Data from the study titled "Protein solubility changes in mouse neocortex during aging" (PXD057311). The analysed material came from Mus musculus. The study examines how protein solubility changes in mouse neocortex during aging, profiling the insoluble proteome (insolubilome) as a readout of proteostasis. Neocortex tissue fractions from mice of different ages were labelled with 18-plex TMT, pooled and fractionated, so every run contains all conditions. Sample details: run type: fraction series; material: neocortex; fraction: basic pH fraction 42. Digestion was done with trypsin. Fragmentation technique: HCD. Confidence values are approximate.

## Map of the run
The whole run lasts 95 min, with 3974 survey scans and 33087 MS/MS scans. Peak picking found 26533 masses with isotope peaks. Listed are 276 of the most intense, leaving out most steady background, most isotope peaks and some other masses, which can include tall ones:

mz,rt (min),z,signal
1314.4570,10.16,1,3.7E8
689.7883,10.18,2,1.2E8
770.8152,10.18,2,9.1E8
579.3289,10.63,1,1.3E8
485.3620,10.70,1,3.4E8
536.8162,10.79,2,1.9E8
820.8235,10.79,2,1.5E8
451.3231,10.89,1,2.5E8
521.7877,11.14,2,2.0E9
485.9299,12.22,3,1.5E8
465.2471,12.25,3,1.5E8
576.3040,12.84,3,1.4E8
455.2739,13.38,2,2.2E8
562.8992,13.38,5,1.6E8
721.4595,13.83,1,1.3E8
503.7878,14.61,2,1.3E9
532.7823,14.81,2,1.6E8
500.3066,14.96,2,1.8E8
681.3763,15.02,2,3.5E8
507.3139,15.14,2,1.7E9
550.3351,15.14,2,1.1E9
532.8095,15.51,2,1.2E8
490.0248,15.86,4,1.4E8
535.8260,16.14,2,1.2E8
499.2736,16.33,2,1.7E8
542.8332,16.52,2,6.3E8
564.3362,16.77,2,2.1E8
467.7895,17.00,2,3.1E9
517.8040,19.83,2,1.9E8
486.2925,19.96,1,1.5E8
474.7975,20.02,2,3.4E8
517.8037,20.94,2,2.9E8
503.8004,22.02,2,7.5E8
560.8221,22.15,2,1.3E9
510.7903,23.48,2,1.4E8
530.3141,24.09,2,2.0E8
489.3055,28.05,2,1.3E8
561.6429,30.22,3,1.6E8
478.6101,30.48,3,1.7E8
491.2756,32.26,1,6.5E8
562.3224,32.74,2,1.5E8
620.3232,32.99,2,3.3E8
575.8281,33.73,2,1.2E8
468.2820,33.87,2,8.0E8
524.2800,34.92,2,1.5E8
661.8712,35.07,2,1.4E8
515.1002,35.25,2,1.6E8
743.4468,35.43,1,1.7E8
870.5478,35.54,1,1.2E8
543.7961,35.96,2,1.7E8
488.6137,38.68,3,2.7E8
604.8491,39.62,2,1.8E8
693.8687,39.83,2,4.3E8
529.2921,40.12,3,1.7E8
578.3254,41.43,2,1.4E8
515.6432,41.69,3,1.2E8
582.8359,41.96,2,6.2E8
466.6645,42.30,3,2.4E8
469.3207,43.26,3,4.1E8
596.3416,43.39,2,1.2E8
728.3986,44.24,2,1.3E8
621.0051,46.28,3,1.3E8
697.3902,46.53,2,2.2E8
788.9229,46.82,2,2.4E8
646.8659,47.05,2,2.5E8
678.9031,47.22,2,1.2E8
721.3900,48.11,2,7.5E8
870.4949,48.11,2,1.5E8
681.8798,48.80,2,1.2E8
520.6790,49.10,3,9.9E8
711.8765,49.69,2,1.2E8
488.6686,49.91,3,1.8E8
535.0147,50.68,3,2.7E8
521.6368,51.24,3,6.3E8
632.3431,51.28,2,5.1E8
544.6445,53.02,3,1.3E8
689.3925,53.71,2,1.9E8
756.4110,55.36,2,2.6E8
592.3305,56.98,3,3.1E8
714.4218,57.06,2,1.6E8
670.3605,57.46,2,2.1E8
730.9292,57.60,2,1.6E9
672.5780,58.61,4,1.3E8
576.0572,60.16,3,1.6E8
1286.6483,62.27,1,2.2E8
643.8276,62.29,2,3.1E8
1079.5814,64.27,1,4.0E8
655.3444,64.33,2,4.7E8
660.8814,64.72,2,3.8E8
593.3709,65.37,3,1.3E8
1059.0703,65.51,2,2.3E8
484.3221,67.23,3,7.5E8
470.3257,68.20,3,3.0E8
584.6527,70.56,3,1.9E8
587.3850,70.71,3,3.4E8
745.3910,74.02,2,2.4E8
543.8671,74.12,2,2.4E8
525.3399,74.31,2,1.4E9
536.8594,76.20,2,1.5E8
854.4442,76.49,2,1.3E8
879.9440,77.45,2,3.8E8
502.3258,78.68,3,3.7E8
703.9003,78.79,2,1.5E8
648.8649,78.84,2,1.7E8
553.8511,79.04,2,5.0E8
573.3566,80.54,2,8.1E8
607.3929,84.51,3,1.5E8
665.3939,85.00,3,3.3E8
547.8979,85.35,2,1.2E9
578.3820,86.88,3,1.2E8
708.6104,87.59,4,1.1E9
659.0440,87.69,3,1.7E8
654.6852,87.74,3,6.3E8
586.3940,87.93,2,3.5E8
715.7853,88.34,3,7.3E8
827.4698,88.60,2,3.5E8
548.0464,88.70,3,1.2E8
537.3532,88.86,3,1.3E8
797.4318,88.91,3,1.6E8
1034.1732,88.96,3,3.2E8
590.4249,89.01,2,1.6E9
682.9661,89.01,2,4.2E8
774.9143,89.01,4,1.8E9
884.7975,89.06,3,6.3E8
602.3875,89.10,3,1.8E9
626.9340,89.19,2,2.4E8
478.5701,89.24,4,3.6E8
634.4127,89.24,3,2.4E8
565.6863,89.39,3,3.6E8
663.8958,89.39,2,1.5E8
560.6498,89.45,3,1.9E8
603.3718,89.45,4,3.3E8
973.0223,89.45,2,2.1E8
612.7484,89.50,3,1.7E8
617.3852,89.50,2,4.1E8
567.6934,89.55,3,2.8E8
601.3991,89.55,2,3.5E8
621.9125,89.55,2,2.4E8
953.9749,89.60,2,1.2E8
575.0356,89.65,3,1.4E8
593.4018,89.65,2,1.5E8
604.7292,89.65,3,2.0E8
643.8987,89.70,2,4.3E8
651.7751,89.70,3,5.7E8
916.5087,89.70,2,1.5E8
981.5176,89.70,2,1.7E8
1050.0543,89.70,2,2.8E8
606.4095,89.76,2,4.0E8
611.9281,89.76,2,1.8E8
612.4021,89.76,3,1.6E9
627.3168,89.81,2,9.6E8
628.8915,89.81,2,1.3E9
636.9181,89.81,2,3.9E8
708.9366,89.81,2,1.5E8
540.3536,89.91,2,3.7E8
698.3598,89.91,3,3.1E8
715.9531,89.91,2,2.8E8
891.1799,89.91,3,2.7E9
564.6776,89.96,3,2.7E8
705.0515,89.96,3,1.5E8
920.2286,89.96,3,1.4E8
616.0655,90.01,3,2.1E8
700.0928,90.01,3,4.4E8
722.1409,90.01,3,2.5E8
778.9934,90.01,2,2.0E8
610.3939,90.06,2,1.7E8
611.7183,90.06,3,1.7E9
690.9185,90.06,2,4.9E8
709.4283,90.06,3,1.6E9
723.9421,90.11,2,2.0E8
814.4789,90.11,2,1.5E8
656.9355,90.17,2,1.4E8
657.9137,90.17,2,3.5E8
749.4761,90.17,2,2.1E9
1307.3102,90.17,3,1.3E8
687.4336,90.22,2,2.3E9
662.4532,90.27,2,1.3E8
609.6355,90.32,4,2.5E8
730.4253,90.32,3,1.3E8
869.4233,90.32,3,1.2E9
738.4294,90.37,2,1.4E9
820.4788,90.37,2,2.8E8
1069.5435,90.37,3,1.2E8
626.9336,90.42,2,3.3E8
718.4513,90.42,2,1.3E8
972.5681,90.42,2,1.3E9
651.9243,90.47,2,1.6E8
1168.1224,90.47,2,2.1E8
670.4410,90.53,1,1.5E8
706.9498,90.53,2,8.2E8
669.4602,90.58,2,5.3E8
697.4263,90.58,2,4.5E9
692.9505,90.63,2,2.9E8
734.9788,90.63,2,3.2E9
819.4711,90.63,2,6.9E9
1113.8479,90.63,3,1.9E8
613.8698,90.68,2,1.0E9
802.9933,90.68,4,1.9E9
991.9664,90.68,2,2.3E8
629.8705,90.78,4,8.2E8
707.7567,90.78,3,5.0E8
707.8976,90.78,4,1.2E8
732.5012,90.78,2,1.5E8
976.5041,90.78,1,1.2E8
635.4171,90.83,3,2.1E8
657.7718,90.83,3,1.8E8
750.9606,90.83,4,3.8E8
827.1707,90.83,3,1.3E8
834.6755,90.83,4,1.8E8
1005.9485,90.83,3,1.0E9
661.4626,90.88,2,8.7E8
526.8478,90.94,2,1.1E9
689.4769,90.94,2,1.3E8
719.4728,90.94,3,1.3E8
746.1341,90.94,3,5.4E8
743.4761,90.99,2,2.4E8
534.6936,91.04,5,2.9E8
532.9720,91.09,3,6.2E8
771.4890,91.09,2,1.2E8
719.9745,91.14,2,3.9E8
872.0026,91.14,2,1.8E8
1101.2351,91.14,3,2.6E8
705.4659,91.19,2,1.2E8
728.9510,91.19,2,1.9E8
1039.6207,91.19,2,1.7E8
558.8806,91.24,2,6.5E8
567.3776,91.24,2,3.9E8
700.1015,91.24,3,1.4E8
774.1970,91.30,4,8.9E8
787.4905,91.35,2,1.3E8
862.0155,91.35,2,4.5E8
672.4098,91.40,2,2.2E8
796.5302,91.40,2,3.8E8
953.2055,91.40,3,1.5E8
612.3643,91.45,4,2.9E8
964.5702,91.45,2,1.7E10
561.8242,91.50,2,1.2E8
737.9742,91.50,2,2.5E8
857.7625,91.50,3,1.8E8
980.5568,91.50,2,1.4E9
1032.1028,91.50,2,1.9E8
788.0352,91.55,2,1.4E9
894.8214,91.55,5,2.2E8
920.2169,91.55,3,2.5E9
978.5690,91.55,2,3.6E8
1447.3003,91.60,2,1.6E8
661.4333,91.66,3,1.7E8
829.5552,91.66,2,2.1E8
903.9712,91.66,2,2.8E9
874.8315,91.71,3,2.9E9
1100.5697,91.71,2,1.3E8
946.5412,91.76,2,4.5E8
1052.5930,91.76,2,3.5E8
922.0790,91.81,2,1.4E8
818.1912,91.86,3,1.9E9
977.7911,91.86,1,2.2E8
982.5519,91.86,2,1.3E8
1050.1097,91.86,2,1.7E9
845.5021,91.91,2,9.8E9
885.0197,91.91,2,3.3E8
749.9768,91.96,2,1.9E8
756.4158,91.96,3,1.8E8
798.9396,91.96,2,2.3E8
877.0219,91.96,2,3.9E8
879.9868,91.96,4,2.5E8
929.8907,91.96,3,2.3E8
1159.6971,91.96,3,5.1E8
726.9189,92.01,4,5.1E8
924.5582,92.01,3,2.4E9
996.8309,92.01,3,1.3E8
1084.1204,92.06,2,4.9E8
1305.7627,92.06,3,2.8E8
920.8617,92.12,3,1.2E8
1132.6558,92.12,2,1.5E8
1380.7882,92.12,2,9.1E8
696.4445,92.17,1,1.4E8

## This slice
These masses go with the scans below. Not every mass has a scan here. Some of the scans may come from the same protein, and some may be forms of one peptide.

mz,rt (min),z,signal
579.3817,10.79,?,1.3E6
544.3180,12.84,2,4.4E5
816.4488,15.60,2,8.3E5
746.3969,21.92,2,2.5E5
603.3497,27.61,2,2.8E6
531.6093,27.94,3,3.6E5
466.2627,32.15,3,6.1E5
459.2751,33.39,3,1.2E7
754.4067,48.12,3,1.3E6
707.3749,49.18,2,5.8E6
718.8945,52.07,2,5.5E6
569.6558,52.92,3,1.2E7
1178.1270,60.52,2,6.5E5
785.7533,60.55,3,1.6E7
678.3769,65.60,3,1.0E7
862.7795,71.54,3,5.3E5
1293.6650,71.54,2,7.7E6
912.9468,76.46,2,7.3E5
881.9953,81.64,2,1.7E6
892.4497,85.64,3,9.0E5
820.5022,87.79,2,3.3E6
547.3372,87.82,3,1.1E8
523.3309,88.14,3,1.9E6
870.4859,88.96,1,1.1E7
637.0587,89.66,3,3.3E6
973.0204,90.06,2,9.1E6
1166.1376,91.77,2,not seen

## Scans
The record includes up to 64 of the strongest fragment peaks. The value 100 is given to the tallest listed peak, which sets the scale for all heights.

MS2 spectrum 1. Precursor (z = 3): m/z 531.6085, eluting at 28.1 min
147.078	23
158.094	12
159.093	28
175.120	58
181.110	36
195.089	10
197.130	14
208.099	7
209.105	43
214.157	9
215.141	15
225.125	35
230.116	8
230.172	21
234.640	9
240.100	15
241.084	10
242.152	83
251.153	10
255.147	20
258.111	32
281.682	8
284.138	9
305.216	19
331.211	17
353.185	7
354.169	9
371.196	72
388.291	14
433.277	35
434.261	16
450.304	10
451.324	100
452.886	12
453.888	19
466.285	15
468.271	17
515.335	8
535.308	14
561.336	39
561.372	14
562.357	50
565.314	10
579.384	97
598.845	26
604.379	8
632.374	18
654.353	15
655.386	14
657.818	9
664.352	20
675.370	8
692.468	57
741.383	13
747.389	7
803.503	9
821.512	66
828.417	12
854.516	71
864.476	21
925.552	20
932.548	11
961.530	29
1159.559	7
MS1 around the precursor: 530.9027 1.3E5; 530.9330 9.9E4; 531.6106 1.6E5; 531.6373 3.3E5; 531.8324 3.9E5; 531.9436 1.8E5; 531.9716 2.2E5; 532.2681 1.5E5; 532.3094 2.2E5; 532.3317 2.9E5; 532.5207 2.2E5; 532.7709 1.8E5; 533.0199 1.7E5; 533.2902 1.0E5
Ion assignments: 175.120 = y1; 331.211 = y3; 468.271 = y4; 234.640 = y4 2+; 654.353 = y5; 741.383 = y6; 371.196 = y6 2+; 828.417 = y7; 1159.559 = y10; 434.261 = b1; 535.308 = b2; 664.352 = b3; 158.094 = y1-NH3; 747.389 = b4-H2O; 159.093 = imm. W; 305.216 = cleaved tag
Sequence: [TMTpro]-ETETSSWHGVR [very high]

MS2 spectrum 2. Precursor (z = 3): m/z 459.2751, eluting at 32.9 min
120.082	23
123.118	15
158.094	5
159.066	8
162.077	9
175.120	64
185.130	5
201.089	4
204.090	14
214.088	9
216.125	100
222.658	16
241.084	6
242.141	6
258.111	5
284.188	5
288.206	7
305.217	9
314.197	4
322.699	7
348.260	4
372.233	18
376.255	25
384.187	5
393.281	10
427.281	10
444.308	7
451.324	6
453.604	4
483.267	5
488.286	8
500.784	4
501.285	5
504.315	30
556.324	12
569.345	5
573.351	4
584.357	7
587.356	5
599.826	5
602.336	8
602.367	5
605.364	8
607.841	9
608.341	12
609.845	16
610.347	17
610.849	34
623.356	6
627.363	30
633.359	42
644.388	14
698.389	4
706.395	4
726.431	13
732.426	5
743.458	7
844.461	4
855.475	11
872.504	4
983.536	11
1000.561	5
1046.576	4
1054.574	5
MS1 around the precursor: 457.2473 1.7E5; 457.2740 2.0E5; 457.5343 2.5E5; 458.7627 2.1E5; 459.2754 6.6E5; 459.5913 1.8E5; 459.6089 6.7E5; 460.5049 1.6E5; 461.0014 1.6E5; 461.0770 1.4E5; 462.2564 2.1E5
Ion assignments: 175.120 = y1; 444.308 = y3; 222.658 = y3 2+; 573.351 = y4; 644.388 = y5; 322.699 = y5 2+; 743.458 = y6; 372.233 = y6 2+; 872.504 = y7; 1000.561 = y8; 500.784 = y8 2+; 376.255 = b1; 504.315 = b2; 633.359 = b3; 732.426 = b4; 158.094 = y1-NH3; 314.197 = y2-NH3; 427.281 = y3-NH3; 556.324 = y4-NH3; 627.363 = y5-NH3; 726.431 = y6-NH3; 855.475 = y7-NH3; 983.536 = y8-NH3; 348.260 = a1; 605.364 = a3; 453.604 = prec-NH3 3+; 201.089 = int AE; 258.111 = int QE; 305.217 = cleaved tag
Sequence: [TMTpro]-AQEVAELRR [very high]

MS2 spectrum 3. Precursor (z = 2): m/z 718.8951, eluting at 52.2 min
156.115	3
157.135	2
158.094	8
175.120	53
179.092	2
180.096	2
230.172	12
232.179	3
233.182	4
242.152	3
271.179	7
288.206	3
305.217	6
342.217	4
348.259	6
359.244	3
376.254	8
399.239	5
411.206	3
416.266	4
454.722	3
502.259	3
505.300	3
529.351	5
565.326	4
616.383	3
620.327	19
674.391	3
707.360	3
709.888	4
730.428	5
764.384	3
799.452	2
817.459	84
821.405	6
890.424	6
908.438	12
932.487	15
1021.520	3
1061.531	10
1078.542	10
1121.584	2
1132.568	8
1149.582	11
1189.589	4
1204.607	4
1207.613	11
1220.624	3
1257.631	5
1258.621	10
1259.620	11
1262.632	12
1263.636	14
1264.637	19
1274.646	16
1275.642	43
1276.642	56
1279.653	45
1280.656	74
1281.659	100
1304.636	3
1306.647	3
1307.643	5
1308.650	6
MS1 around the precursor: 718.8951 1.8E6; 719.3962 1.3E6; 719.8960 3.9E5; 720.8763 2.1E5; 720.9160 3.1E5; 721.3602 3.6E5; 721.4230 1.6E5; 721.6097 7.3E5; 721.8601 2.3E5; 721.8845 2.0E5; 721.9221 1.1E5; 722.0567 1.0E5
Ion assignments: 175.120 = y1; 288.206 = y2; 359.244 = y3; 416.266 = y4; 529.351 = y5; 616.383 = y6; 730.428 = y8; 817.459 = y9; 932.487 = y10; 1061.531 = y11; 376.254 = b1; 505.300 = b2; 620.327 = b3; 707.360 = b4; 764.384 = b5; 821.405 = b6; 908.438 = b7; 1021.520 = b8; 1078.542 = b9; 1149.582 = b10; 158.094 = y1-NH3; 271.179 = y2-NH3; 342.217 = y3-NH3; 399.239 = y4-NH3; 799.452 = y9-H2O; 890.424 = b7-H2O; 348.259 = a1; 1121.584 = a10; 709.888 = prec-H2O 2+; 242.152 = int LGA; 305.217 = cleaved tag
Sequence: [TMTpro]-AEDSGGSLGALR [very high]

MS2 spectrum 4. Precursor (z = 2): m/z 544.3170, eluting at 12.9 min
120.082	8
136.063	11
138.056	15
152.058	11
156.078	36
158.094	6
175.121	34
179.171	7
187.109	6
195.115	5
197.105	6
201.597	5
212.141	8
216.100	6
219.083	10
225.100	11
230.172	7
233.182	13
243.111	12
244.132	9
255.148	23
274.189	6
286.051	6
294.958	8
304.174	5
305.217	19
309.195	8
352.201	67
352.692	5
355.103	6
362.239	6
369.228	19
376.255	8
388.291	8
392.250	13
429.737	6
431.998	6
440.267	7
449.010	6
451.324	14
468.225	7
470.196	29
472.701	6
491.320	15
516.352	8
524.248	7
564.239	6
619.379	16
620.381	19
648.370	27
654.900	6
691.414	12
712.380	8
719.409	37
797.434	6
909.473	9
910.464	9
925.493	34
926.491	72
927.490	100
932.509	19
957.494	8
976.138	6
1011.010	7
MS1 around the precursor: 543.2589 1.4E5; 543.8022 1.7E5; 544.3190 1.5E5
Ion assignments: 175.121 = y1; 369.228 = y3; 440.267 = y4; 712.380 = y8; 376.255 = b1; 648.370 = b5; 719.409 = b6; 158.094 = y1-NH3; 255.148 = y2-NH3; 352.201 = y3-NH3; 691.414 = a6; 216.100 = int SGA; 305.217 = cleaved tag
Sequence: [TMTpro]-ASGAGAPPR [high]

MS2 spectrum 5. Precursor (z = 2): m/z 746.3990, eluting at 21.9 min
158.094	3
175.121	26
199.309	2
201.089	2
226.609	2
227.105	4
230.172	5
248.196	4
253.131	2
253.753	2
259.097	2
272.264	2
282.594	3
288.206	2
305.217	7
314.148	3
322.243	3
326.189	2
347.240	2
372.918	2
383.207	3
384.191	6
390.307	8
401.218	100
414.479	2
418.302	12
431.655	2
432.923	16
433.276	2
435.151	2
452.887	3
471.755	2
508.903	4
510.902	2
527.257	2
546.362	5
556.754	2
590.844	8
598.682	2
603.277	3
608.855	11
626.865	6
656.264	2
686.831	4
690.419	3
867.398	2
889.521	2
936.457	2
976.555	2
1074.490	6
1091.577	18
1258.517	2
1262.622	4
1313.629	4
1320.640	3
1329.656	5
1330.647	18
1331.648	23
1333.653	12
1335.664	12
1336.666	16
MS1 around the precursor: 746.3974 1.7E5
Ion assignments: 175.121 = y1; 401.218 = y3; 603.277 = y5; 1074.490 = y10; 418.302 = b1; 546.362 = b2; 690.419 = b4; 889.521 = b6; 976.555 = b7; 1091.577 = b8; 158.094 = y1-NH3; 383.207 = y3-H2O; 384.191 = y3-NH3; 390.307 = a1; 227.105 = int PE; 305.217 = cleaved tag
Sequence: [TMTpro]-IQGSAQSDPER [very high]

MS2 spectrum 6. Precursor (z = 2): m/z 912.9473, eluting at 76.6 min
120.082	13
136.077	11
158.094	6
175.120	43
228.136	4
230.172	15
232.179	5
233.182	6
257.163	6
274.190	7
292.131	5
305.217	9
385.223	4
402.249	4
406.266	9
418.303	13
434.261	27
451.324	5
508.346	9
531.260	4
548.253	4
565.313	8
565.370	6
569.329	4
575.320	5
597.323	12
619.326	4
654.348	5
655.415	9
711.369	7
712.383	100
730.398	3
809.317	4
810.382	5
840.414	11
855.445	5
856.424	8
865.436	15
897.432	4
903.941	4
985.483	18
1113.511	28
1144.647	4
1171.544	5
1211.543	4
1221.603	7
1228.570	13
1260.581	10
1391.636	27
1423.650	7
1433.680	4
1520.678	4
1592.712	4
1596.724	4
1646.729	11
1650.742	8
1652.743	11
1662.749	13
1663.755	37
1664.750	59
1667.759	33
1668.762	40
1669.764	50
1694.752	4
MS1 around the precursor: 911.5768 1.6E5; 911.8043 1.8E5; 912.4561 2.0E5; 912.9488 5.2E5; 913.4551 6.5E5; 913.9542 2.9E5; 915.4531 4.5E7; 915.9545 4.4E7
Ion assignments: 175.120 = y1; 274.190 = y2; 402.249 = y3; 565.313 = y4; 712.383 = y5; 985.483 = y8; 1171.544 = y10; 1228.570 = y11; 1391.636 = y12; 434.261 = b1; 597.323 = b2; 654.348 = b3; 711.369 = b4; 840.414 = b5; 897.432 = b6; 1113.511 = b8; 1260.581 = b9; 1423.650 = b10; 158.094 = y1-NH3; 257.163 = y2-NH3; 385.223 = y3-NH3; 810.382 = y6-NH3; 1211.543 = y11-NH3; 406.266 = a1; 569.329 = a2; 903.941 = prec-H2O 2+; 228.136 = int QV; 292.131 = int YQ; 120.082 = imm. F; 136.077 = imm. Y; 305.217 = cleaved tag
Sequence: [TMTpro]-EYGGEGTDFYQVR [very high]

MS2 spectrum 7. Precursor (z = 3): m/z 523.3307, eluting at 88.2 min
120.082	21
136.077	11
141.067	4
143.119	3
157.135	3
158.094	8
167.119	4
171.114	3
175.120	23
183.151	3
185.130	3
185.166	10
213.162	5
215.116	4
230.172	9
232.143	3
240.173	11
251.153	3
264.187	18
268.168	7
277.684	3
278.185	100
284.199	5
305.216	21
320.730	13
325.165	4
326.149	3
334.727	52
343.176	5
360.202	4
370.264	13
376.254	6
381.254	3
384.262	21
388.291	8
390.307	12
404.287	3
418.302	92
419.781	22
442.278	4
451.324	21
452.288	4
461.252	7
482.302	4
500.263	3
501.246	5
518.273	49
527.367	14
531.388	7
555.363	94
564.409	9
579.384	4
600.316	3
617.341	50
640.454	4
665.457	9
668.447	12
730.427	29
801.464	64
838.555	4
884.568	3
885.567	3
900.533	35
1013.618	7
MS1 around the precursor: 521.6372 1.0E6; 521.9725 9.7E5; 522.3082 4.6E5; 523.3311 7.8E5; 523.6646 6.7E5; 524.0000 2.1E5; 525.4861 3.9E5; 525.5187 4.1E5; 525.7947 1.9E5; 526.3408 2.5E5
Ion assignments: 175.120 = y1; 232.143 = y2; 360.202 = y3; 461.252 = y4; 518.273 = y5; 617.341 = y6; 730.427 = y7; 801.464 = y8; 900.533 = y9; 1013.618 = y10; 418.302 = b1; 555.363 = b2; 278.185 = b2 2+; 668.447 = b3; 334.727 = b3 2+; 384.262 = b4 2+; 838.555 = b5; 419.781 = b5 2+; 158.094 = y1-NH3; 215.116 = y2-NH3; 343.176 = y3-NH3; 500.263 = y5-H2O; 501.246 = y5-NH3; 600.316 = y6-NH3; 390.307 = a1; 527.367 = a2; 640.454 = a3; 143.119 = int VA-CO; 157.135 = int AL-CO; 171.114 = int VA; 185.130 = int AL; 185.166 = int LV-CO; 213.162 = int LV; 251.153 = int HL; 284.199 = int LVA; 305.216 = cleaved tag
Sequence: [TMTpro]-LHLVALVGTQGR [very high]

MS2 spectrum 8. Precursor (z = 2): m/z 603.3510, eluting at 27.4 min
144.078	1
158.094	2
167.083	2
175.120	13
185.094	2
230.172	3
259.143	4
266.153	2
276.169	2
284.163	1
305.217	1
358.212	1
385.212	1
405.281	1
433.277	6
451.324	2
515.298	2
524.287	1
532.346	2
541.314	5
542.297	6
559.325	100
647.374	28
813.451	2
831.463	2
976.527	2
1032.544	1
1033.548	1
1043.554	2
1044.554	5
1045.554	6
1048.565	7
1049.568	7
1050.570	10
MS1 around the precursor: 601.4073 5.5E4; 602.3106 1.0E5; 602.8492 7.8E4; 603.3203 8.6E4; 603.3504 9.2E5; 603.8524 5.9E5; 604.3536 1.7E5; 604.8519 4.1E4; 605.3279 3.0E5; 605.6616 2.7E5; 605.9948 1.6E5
Ion assignments: 175.120 = y1; 276.169 = y2; 559.325 = y5; 433.277 = b1; 532.346 = b2; 647.374 = b3; 831.463 = b5; 158.094 = y1-NH3; 259.143 = y2-NH3; 358.212 = y3-NH3; 541.314 = y5-H2O; 542.297 = y5-NH3; 813.451 = b5-H2O; 405.281 = a1; 167.083 = int PS-H2O; 185.094 = int PS; 266.153 = int PSV-H2O; 284.163 = int PSV; 385.212 = int PSVT; 305.217 = cleaved tag
Sequence: [TMTpro]-QVDPSVTR [very high]

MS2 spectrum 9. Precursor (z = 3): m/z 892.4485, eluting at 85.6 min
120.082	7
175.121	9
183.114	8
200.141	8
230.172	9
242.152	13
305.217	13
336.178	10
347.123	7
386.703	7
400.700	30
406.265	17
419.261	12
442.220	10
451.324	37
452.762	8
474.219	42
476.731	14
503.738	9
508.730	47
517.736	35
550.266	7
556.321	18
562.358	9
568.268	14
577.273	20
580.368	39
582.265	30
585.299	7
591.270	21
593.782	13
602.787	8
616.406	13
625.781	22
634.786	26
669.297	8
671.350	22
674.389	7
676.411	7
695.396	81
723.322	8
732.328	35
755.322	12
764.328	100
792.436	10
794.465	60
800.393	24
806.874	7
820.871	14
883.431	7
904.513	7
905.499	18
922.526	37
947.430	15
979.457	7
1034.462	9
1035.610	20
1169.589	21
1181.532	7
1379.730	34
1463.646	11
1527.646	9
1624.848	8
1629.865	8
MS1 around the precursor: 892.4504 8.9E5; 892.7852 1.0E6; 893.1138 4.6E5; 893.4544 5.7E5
Ion assignments: 451.324 = y1; 580.368 = y2; 695.396 = y3; 794.465 = y4; 922.526 = y5; 1035.610 = y6; 419.261 = b1; 556.321 = b2; 671.350 = b3; 336.178 = b3 2+; 800.393 = b4; 400.700 = b4 2+; 947.430 = b5; 474.219 = b5 2+; 1034.462 = b6; 517.736 = b6 2+; 1181.532 = b7; 591.270 = b7 2+; 634.786 = b8 2+; 1527.646 = b11; 764.328 = b11 2+; 820.871 = b12 2+; 562.358 = y2-H2O; 904.513 = y5-H2O; 905.499 = y5-NH3; 452.762 = y5-H2O 2+; 1624.848 = y12-NH3; 883.431 = b5-CH4SO; 508.730 = b6-H2O 2+; 582.265 = b7-H2O 2+; 625.781 = b8-H2O 2+; 669.297 = b9-H2O 2+; 1463.646 = b11-CH4SO; 755.322 = b11-H2O 2+; 242.152 = int IQ; 347.123 = int SSGD; 120.082 = imm. F; 305.217 = cleaved tag
Sequence: [TMTpro]-NHDEM[Oxidation]SFSSGDIIQVDEK[TMTpro] [very high]

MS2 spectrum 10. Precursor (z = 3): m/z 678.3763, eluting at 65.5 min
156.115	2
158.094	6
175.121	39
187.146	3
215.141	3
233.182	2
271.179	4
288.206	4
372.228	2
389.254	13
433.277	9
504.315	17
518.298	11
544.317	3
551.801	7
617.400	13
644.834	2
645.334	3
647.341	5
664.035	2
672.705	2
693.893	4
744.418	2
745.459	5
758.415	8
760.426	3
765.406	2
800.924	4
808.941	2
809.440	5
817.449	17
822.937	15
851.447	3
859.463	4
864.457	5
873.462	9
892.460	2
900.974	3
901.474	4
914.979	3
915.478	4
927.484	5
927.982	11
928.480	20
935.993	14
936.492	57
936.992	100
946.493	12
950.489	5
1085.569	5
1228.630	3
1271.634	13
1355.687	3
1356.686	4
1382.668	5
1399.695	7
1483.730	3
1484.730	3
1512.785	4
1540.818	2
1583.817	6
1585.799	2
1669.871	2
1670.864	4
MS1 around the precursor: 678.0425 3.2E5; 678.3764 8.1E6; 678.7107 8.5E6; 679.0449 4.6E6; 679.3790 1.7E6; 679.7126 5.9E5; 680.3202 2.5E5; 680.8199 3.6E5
Ion assignments: 175.121 = y1; 288.206 = y2; 389.254 = y3; 518.298 = y4; 647.341 = y5; 760.426 = y6; 817.449 = y7; 946.493 = y8; 551.801 = y9 2+; 644.834 = y11 2+; 765.406 = y13 2+; 800.924 = y14 2+; 433.277 = b1; 504.315 = b2; 617.400 = b3; 745.459 = b4; 544.317 = b7 2+; 693.893 = b10 2+; 758.415 = b11 2+; 822.937 = b12 2+; 873.462 = b13 2+; 158.094 = y1-NH3; 271.179 = y2-NH3; 372.228 = y3-NH3; 928.480 = y8-H2O; 1085.569 = y9-NH3; 1271.634 = y11-NH3; 1399.695 = y12-NH3; 1512.785 = y13-NH3; 1583.817 = y14-NH3; 864.457 = b13-H2O 2+; 672.705 = prec-NH3 3+; 187.146 = int TL-CO; 215.141 = int TL; 645.334 = y11 2+ 13C
Sequence: [TMTpro]-QALQGEREGLEETLR [very high]

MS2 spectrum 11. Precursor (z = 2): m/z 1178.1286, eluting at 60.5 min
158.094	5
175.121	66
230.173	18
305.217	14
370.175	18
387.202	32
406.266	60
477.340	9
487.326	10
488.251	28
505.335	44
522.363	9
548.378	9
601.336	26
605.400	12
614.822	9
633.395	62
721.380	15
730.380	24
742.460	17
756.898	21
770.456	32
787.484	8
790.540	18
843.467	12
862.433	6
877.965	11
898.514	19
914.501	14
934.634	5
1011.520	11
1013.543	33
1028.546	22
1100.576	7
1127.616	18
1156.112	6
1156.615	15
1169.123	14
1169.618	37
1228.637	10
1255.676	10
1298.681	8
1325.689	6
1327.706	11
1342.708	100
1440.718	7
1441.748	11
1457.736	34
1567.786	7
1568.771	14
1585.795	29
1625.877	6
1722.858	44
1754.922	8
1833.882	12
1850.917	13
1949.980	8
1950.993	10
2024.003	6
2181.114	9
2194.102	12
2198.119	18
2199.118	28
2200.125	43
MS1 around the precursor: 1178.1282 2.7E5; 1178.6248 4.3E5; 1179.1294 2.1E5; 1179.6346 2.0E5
Ion assignments: 175.121 = y1; 387.202 = y3; 488.251 = y4; 601.336 = y5; 730.380 = y6; 843.467 = y7; 914.501 = y8; 1028.546 = y9; 1127.616 = y10; 1255.676 = y11; 1342.708 = y12; 1457.736 = y13; 1585.795 = y14; 1722.858 = y15; 1850.917 = y16; 1949.980 = y17; 406.266 = b1; 505.335 = b2; 633.395 = b3; 770.456 = b4; 898.514 = b5; 1013.543 = b6; 1100.576 = b7; 1228.637 = b8; 1327.706 = b9; 1441.748 = b10; 721.380 = b10 2+; 756.898 = b11 2+; 1625.877 = b12; 1754.922 = b13; 877.965 = b13 2+; 2181.114 = b17; 158.094 = y1-NH3; 370.175 = y3-NH3; 1011.520 = y9-NH3; 1325.689 = y12-NH3; 1440.718 = y13-NH3; 1567.786 = y14-H2O; 1568.771 = y14-NH3; 1833.882 = y16-NH3; 487.326 = b2-H2O; 477.340 = a2; 605.400 = a3; 742.460 = a4; 1169.123 = prec-H2O 2+; 1169.618 = prec-NH3 2+; 305.217 = cleaved tag; 1950.993 = y17 13C
Sequence: [TMTpro]-TVQHQDSQVNALEITPDR [very high]

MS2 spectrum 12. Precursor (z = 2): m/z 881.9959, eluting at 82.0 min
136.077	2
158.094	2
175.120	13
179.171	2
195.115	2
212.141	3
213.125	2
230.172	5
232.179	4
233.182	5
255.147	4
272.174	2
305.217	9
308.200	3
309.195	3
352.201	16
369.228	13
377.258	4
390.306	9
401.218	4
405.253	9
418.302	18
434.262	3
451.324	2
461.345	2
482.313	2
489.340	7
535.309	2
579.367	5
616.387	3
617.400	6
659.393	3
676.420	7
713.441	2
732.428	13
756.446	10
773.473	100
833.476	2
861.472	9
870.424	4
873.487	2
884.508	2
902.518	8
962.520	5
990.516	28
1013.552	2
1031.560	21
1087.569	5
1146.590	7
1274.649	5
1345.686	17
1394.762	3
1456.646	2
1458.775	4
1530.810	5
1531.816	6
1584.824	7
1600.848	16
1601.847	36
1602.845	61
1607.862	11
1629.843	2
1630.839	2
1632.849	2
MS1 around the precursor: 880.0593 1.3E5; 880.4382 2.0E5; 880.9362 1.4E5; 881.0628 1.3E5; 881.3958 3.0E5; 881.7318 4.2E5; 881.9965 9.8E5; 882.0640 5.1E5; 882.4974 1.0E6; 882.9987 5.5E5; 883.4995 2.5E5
Ion assignments: 175.120 = y1; 272.174 = y2; 369.228 = y3; 482.313 = y4; 579.367 = y5; 676.420 = y6; 773.473 = y7; 902.518 = y8; 1031.560 = y9; 1146.590 = y10; 1274.649 = y11; 1345.686 = y12; 418.302 = b1; 489.340 = b2; 617.400 = b3; 732.428 = b4; 861.472 = b5; 990.516 = b6; 1087.569 = b7; 1394.762 = b10; 158.094 = y1-NH3; 255.147 = y2-NH3; 352.201 = y3-NH3; 659.393 = y6-NH3; 756.446 = y7-NH3; 884.508 = y8-H2O; 1013.552 = y9-H2O; 390.306 = a1; 461.345 = a2; 833.476 = a5; 962.520 = a6; 873.487 = prec-NH3 2+; 195.115 = int PP; 308.200 = int PPL; 405.253 = int PPPL; 305.217 = cleaved tag
Sequence: [TMTpro]-LAQDEEPPPLPPR [very high]

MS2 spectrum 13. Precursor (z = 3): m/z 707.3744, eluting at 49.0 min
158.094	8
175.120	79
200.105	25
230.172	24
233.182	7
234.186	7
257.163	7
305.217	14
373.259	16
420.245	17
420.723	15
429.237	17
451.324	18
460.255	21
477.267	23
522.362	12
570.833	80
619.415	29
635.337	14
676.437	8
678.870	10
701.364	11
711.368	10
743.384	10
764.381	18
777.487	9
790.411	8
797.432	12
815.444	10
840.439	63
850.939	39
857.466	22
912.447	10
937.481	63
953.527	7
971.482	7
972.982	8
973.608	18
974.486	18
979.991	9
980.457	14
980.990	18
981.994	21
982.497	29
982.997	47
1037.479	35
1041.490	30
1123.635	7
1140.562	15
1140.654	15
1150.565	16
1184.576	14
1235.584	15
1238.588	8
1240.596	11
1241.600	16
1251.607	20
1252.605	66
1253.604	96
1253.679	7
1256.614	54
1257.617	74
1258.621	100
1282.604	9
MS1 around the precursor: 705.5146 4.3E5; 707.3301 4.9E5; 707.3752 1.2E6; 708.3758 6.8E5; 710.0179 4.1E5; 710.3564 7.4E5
Ion assignments: 175.120 = y1; 460.255 = y4; 857.466 = y8; 429.237 = y8 2+; 1140.654 = y11; 570.833 = y11 2+; 678.870 = y13 2+; 850.939 = y16 2+; 420.245 = b1; 635.337 = b3; 764.381 = b4; 980.457 = b6; 1037.479 = b7; 1150.565 = b8; 158.094 = y1-NH3; 840.439 = y8-NH3; 420.723 = y8-NH3 2+; 953.527 = y9-NH3; 477.267 = y9-NH3 2+; 1123.635 = y11-NH3; 701.364 = prec-H2O 3+; 305.217 = cleaved tag
Sequence: [TMTpro]-DSQETDGLLPGSRPSTR [very high]
Likely also present: [TMTpro]-GDFSSNEVVR (2+), giving 373.259 = y3; 711.368 = b4; 790.411 = y7; 912.447 = b6; 937.481 = y8; 1041.490 = b7; 1140.562 = b8

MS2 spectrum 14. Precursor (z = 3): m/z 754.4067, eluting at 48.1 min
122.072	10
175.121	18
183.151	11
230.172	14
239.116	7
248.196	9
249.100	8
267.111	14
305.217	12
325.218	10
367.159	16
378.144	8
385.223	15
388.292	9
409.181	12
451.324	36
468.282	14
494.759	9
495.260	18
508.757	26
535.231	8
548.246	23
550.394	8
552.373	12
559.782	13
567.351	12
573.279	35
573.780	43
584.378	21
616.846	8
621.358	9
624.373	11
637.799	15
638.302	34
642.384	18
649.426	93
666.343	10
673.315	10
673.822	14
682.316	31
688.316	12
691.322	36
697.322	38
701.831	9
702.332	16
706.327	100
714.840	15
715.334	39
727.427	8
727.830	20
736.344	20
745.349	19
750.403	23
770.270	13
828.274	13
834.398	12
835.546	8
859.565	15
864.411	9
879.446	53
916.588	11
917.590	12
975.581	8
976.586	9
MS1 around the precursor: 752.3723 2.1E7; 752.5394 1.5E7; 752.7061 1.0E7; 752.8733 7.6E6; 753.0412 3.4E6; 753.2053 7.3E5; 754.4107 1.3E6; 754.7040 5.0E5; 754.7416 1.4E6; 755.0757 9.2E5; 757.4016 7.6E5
Ion assignments: 451.324 = y1; 552.373 = y2; 649.426 = y3; 325.218 = y3 2+; 859.565 = y5; 916.588 = y6; 621.358 = b3; 750.403 = b4; 879.446 = b5; 508.757 = b6 2+; 573.279 = b7 2+; 637.799 = b8 2+; 673.315 = b9 2+; 701.831 = b10 2+; 305.217 = cleaved tag; 573.780 = b7 2+ 13C; 673.822 = b9 2+ 13C; 917.590 = y6 13C
Sequence: [TMTpro]-SQTEEHEEAGPLPTK[TMTpro] [very high]

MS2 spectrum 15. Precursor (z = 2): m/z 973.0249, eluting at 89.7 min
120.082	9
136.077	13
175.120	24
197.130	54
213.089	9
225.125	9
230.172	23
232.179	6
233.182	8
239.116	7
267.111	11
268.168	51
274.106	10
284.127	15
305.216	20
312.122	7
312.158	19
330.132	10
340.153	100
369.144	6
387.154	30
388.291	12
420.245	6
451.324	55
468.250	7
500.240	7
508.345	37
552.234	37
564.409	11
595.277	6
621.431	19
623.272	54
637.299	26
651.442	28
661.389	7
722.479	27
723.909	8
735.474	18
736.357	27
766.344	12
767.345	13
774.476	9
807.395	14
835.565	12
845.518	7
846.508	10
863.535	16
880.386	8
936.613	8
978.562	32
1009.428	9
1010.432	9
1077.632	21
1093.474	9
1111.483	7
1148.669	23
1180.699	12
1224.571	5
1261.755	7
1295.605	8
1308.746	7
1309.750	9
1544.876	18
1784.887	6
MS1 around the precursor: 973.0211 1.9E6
Ion assignments: 451.324 = y1; 564.409 = y2; 651.442 = y3; 722.479 = y4; 835.565 = y5; 936.613 = y6; 1308.746 = y9; 330.132 = b3; 387.154 = b4; 500.240 = b5; 637.299 = b6; 766.344 = b7; 880.386 = b8; 1009.428 = b9; 312.122 = b3-H2O; 369.144 = b4-H2O; 274.106 = int TDG; 305.216 = cleaved tag; 1010.432 = b9 13C; 1309.750 = y9 13C
Sequence: [Acetyl]-ATDGLHENETLASLK[TMTpro] [very high]

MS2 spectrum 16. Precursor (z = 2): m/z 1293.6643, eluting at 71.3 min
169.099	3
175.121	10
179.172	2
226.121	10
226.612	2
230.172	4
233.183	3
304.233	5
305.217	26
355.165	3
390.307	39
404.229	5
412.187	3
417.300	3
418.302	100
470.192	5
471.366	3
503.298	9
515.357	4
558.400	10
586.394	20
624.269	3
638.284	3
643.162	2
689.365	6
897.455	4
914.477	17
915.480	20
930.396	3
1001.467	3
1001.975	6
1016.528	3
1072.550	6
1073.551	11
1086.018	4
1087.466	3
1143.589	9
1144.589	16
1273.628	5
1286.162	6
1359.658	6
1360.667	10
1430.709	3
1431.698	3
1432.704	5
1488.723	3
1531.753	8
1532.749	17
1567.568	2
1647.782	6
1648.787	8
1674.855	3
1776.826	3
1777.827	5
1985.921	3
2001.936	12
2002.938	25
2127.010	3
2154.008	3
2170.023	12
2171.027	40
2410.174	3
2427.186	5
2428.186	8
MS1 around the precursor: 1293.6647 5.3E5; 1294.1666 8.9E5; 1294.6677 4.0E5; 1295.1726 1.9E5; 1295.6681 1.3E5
Ion assignments: 175.121 = y1; 404.229 = y3; 503.298 = y4; 689.365 = y6; 914.477 = y8; 1072.550 = y10; 1143.589 = y11; 1359.658 = y13; 1430.709 = y14; 1531.753 = y15; 418.302 = b1; 515.357 = b2; 586.394 = b3; 897.455 = y8-NH3; 390.307 = a1; 558.400 = a3; 169.099 = int PA; 226.121 = int PQ; 355.165 = int PQE; 412.187 = int PQGE; 470.192 = int PQED; 638.284 = int PAPQED; 305.217 = cleaved tag; 915.480 = y8 13C
Sequence: [TMTpro]-LPAPQEDTASEAGTPQGEVQTR [very high]

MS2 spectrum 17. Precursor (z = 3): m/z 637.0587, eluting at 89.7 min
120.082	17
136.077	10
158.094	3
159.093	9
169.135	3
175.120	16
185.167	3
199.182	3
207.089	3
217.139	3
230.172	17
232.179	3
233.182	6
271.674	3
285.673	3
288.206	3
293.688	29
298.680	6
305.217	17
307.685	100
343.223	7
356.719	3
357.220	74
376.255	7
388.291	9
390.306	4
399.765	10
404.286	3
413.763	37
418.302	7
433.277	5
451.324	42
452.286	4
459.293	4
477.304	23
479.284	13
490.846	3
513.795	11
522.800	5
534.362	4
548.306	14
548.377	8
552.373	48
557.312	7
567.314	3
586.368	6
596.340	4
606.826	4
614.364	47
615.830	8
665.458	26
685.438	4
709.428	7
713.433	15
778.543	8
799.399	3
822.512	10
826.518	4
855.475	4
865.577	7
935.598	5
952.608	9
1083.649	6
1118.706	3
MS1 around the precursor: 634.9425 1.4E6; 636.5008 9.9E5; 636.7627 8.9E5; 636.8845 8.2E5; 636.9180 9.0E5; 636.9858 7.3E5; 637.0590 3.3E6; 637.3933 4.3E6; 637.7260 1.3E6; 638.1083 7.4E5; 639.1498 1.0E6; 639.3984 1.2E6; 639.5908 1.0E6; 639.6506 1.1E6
Ion assignments: 451.324 = y1; 552.373 = y2; 665.458 = y3; 778.543 = y4; 865.577 = y5; 952.608 = y6; 1083.649 = y7; 376.255 = b1; 477.304 = b2; 614.364 = b3; 307.685 = b3 2+; 713.433 = b4; 357.220 = b4 2+; 826.518 = b5; 413.763 = b5 2+; 479.284 = b6 2+; 522.800 = b7 2+; 534.362 = y2-H2O; 459.293 = b2-H2O; 298.680 = b3-H2O 2+; 513.795 = b7-H2O 2+; 557.312 = b8-H2O 2+; 586.368 = a3; 685.438 = a4; 305.217 = cleaved tag
Sequence: [TMTpro]-ATHVIMSSLITK[TMTpro] [very high]

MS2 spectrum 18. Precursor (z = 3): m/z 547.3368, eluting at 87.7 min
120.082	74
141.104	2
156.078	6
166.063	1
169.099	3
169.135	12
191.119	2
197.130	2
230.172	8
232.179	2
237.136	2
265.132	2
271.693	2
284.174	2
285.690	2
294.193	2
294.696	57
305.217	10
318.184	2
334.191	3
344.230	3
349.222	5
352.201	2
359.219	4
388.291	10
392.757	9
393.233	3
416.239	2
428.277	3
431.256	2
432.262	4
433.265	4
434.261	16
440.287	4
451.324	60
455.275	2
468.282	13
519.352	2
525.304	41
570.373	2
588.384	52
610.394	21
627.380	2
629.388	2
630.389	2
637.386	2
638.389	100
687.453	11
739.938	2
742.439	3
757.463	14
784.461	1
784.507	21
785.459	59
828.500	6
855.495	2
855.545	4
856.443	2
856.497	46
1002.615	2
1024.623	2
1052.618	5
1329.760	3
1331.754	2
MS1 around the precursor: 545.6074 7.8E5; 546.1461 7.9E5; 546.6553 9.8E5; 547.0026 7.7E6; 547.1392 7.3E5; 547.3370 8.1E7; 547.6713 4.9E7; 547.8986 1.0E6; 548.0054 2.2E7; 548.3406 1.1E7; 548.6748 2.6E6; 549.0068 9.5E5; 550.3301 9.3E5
Ion assignments: 451.324 = y1; 588.384 = y2; 294.696 = y2 2+; 687.453 = y3; 344.230 = y3 2+; 784.507 = y4; 392.757 = y4 2+; 855.545 = y5; 428.277 = y5 2+; 1002.615 = y6; 468.282 = b1; 525.304 = b2; 638.389 = b3; 785.459 = b4; 856.497 = b5; 1052.618 = b7; 570.373 = y2-H2O; 440.287 = a1; 610.394 = a3; 757.463 = a4; 828.500 = a5; 1024.623 = a7; 141.104 = int AP-CO; 169.099 = int AP; 169.135 = int PV-CO; 197.130 = int PV; 237.136 = int VH; 318.184 = int GLF; 334.191 = int PVH; 120.082 = imm. F; 305.217 = cleaved tag
Sequence: [TMTpro]-YGLFAPVHK[TMTpro] [very high]

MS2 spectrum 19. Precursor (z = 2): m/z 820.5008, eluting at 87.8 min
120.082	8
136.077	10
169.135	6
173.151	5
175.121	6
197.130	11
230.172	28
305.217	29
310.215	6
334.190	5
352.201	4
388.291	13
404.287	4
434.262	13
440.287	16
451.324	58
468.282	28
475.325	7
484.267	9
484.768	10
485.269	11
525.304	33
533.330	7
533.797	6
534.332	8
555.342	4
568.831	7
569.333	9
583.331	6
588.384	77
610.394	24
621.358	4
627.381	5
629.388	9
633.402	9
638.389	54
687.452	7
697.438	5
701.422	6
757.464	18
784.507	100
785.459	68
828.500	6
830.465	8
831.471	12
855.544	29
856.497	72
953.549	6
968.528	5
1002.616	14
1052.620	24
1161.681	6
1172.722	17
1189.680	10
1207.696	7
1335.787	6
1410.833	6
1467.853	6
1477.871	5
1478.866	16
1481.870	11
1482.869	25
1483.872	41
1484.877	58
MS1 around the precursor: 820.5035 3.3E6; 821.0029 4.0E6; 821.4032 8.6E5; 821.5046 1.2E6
The same neutral mass as scan 18, in a different charge state and at about the same time. The peaks in common include that scan's b5, b7, y1, y2, y3, y4, y5 and y6.
Ion assignments: 451.324 = y1; 588.384 = y2; 687.452 = y3; 784.507 = y4; 855.544 = y5; 1002.616 = y6; 1172.722 = y8; 468.282 = b1; 525.304 = b2; 638.389 = b3; 785.459 = b4; 856.497 = b5; 953.549 = b6; 1052.620 = b7; 1189.680 = b8; 440.287 = a1; 610.394 = a3; 757.464 = a4; 828.500 = a5; 1161.681 = a8; 169.135 = int PV-CO; 197.130 = int PV; 334.190 = int PVH; 120.082 = imm. F; 136.077 = imm. Y; 305.217 = cleaved tag
Sequence: [TMTpro]-YGLFAPVHK[TMTpro] [very high]

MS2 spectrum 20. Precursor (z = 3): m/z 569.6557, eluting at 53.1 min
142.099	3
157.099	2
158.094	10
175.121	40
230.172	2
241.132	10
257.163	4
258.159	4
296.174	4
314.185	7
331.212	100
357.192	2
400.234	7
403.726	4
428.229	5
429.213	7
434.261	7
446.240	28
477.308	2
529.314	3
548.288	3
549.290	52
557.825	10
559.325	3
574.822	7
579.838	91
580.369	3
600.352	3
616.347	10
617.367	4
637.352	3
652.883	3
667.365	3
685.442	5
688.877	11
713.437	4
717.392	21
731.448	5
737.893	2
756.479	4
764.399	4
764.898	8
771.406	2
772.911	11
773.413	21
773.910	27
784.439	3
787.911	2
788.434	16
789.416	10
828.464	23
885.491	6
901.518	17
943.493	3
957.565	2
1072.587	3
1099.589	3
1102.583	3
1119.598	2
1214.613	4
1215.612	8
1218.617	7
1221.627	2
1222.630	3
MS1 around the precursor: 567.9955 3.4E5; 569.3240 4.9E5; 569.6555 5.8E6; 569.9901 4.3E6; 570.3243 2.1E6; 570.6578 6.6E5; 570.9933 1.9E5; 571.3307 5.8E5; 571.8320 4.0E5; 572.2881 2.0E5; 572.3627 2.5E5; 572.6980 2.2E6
Ion assignments: 175.121 = y1; 331.212 = y3; 446.240 = y4; 559.325 = y5; 616.347 = y6; 717.392 = y7; 788.434 = y8; 901.518 = y9; 529.314 = y10 2+; 579.838 = y11 2+; 637.352 = y12 2+; 434.261 = b1; 549.290 = b2; 403.726 = b4 2+; 574.822 = b8 2+; 688.877 = b10 2+; 158.094 = y1-NH3; 257.163 = y2-NH3; 314.185 = y3-NH3; 428.229 = y4-H2O; 429.213 = y4-NH3; 771.406 = y8-NH3; 789.416 = b4-NH3; 157.099 = int GV; 258.159 = int TR
Sequence: [TMTpro]-EDTRLATGLDGVR [very high]

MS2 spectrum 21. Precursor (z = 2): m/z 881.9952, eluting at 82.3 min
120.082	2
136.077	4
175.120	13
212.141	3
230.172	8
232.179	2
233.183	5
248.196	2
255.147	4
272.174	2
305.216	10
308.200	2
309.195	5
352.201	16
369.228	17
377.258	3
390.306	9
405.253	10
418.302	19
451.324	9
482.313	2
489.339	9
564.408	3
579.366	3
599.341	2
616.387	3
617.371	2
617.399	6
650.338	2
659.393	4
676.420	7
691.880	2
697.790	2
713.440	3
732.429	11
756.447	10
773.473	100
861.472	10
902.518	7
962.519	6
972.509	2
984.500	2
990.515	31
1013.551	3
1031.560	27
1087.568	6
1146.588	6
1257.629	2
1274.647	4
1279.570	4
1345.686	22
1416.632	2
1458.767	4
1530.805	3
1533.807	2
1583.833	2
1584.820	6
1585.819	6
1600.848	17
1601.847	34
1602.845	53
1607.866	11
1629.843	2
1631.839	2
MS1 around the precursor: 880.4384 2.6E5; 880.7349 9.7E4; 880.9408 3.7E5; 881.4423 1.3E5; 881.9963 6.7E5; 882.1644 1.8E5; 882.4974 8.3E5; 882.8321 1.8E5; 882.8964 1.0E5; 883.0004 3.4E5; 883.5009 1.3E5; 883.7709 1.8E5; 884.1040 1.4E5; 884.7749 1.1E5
Same precursor as scan 12 and at about the same time. Recurring here: that scan's y5, y6, y7, y8, y9, y10, y11 and y12.
Ion assignments: 175.120 = y1; 272.174 = y2; 369.228 = y3; 482.313 = y4; 579.366 = y5; 676.420 = y6; 773.473 = y7; 902.518 = y8; 1031.560 = y9; 1146.588 = y10; 1274.647 = y11; 1345.686 = y12; 418.302 = b1; 489.339 = b2; 617.399 = b3; 732.429 = b4; 861.472 = b5; 990.515 = b6; 1087.568 = b7; 255.147 = y2-NH3; 352.201 = y3-NH3; 659.393 = y6-NH3; 756.447 = y7-NH3; 1013.551 = y9-H2O; 1257.629 = y11-NH3; 972.509 = b6-H2O; 390.306 = a1; 962.519 = a6; 308.200 = int PPL; 405.253 = int PPPL; 305.216 = cleaved tag
Sequence: [TMTpro]-LAQDEEPPPLPPR [very high]

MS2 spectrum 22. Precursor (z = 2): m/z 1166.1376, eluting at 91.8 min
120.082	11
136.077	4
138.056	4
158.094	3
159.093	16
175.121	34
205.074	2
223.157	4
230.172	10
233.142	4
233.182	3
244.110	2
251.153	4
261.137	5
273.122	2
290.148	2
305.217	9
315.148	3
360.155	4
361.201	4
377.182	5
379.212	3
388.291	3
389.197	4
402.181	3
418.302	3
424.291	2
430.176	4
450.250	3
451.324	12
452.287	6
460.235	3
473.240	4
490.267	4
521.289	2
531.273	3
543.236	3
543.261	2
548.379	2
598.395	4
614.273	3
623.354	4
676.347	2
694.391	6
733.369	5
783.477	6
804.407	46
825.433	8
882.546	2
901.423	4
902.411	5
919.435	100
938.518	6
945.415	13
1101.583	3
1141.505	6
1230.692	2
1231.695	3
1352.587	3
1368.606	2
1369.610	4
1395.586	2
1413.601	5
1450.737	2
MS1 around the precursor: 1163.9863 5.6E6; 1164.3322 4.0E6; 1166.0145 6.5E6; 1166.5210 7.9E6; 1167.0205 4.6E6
Ion assignments: 451.324 = y1; 598.395 = y2; 783.477 = y4; 882.546 = y5; 1230.692 = y8; 452.287 = b1; 623.354 = b3; 694.391 = b4; 825.433 = b5; 938.518 = b6; 1101.583 = b7; 424.291 = a1; 120.082 = imm. F; 136.077 = imm. Y; 305.217 = cleaved tag; 1231.695 = y8 13C
Sequence: [TMTpro]-FGNAMLYGYQVGQFK[TMTpro] [very high]

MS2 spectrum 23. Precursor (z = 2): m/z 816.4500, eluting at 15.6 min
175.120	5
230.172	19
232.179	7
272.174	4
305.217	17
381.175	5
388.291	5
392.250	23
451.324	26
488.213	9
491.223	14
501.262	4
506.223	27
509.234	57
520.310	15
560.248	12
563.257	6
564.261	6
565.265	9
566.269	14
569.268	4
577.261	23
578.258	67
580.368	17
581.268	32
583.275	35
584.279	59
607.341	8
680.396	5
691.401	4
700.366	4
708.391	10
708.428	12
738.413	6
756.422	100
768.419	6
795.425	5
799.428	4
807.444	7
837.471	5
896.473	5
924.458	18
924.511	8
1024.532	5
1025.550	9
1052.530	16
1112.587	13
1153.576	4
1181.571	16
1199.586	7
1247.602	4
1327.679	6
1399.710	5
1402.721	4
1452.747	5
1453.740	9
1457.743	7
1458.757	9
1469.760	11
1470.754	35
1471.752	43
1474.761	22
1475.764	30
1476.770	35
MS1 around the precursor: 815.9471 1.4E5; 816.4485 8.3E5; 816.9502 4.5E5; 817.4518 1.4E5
Ion assignments: 451.324 = y1; 580.368 = y2; 708.428 = y3; 837.471 = y4; 924.511 = y5; 1025.550 = y6; 1112.587 = y7; 392.250 = b1; 520.310 = b2; 607.341 = b3; 708.391 = b4; 795.425 = b5; 1052.530 = b7; 1181.571 = b8; 691.401 = y3-NH3; 680.396 = a4; 1024.532 = a7; 1153.576 = a8; 807.444 = prec-H2O 2+; 305.217 = cleaved tag
Sequence: [TMTpro]-SQSTSEQEK[TMTpro] [very high]

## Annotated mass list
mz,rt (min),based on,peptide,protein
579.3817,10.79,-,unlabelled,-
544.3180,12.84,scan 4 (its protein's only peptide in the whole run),[TMTpro]-ASGAGAPPR,Grik5 (rests on one peptide)
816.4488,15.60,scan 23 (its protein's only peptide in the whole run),[TMTpro]-SQSTSEQEK[TMTpro],Bcr (rests on one peptide)
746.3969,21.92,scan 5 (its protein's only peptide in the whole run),[TMTpro]-IQGSAQSDPER,Kcnh5 (rests on one peptide)
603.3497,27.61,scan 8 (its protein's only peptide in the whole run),[TMTpro]-QVDPSVTR,Memo1 (rests on one peptide)
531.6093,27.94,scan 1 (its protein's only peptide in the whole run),[TMTpro]-ETETSSWHGVR,Arrb1 (rests on one peptide)
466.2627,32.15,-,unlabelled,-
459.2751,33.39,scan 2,[TMTpro]-AQEVAELRR,Clip1
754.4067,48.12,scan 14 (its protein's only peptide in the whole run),[TMTpro]-SQTEEHEEAGPLPTK[TMTpro],Tmem59 (rests on one peptide)
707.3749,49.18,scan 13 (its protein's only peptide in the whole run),[TMTpro]-DSQETDGLLPGSRPSTR,Otof (rests on one peptide)
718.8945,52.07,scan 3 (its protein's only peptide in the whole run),[TMTpro]-AEDSGGSLGALR,Rasal1 (rests on one peptide)
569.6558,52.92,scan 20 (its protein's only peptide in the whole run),[TMTpro]-EDTRLATGLDGVR,Opcml (rests on one peptide)
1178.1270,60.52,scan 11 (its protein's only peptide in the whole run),[TMTpro]-TVQHQDSQVNALEITPDR,Mlst8 (rests on one peptide)
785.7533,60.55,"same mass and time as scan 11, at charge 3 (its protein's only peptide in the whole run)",[TMTpro]-TVQHQDSQVNALEITPDR,Mlst8 (rests on one peptide)
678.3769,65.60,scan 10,[TMTpro]-QALQGEREGLEETLR,Nefl
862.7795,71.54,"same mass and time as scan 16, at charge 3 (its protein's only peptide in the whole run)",[TMTpro]-LPAPQEDTASEAGTPQGEVQTR,Raly (rests on one peptide)
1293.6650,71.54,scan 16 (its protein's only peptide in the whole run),[TMTpro]-LPAPQEDTASEAGTPQGEVQTR,Raly (rests on one peptide)
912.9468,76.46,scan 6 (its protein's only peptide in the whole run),[TMTpro]-EYGGEGTDFYQVR,Ift172 (rests on one peptide)
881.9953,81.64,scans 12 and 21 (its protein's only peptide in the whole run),[TMTpro]-LAQDEEPPPLPPR,Spata2l (rests on one peptide)
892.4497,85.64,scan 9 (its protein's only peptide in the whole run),[TMTpro]-NHDEM[Oxidation]SFSSGDIIQVDEK[TMTpro],Itsn2 (rests on one peptide)
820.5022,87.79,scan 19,[TMTpro]-YGLFAPVHK[TMTpro],Clip1
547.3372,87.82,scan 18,[TMTpro]-YGLFAPVHK[TMTpro],Clip1
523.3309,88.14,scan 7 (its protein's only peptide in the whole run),[TMTpro]-LHLVALVGTQGR,Ddr1 (rests on one peptide)
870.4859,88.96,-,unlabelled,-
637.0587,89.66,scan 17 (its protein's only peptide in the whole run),[TMTpro]-ATHVIMSSLITK[TMTpro],P33monox (rests on one peptide)
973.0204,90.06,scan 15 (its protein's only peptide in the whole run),[Acetyl]-ATDGLHENETLASLK[TMTpro],Gnb5 (rests on one peptide)
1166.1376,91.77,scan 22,[TMTpro]-FGNAMLYGYQVGQFK[TMTpro],Lactb

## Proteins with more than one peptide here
- Scans 2, 18 and 19: 2 peptides of CAP-Gly domain-containing linker protein 1 (Clip1, Q922J3). These scans cover residues 268-276 and 476-484 of its 1391 residues.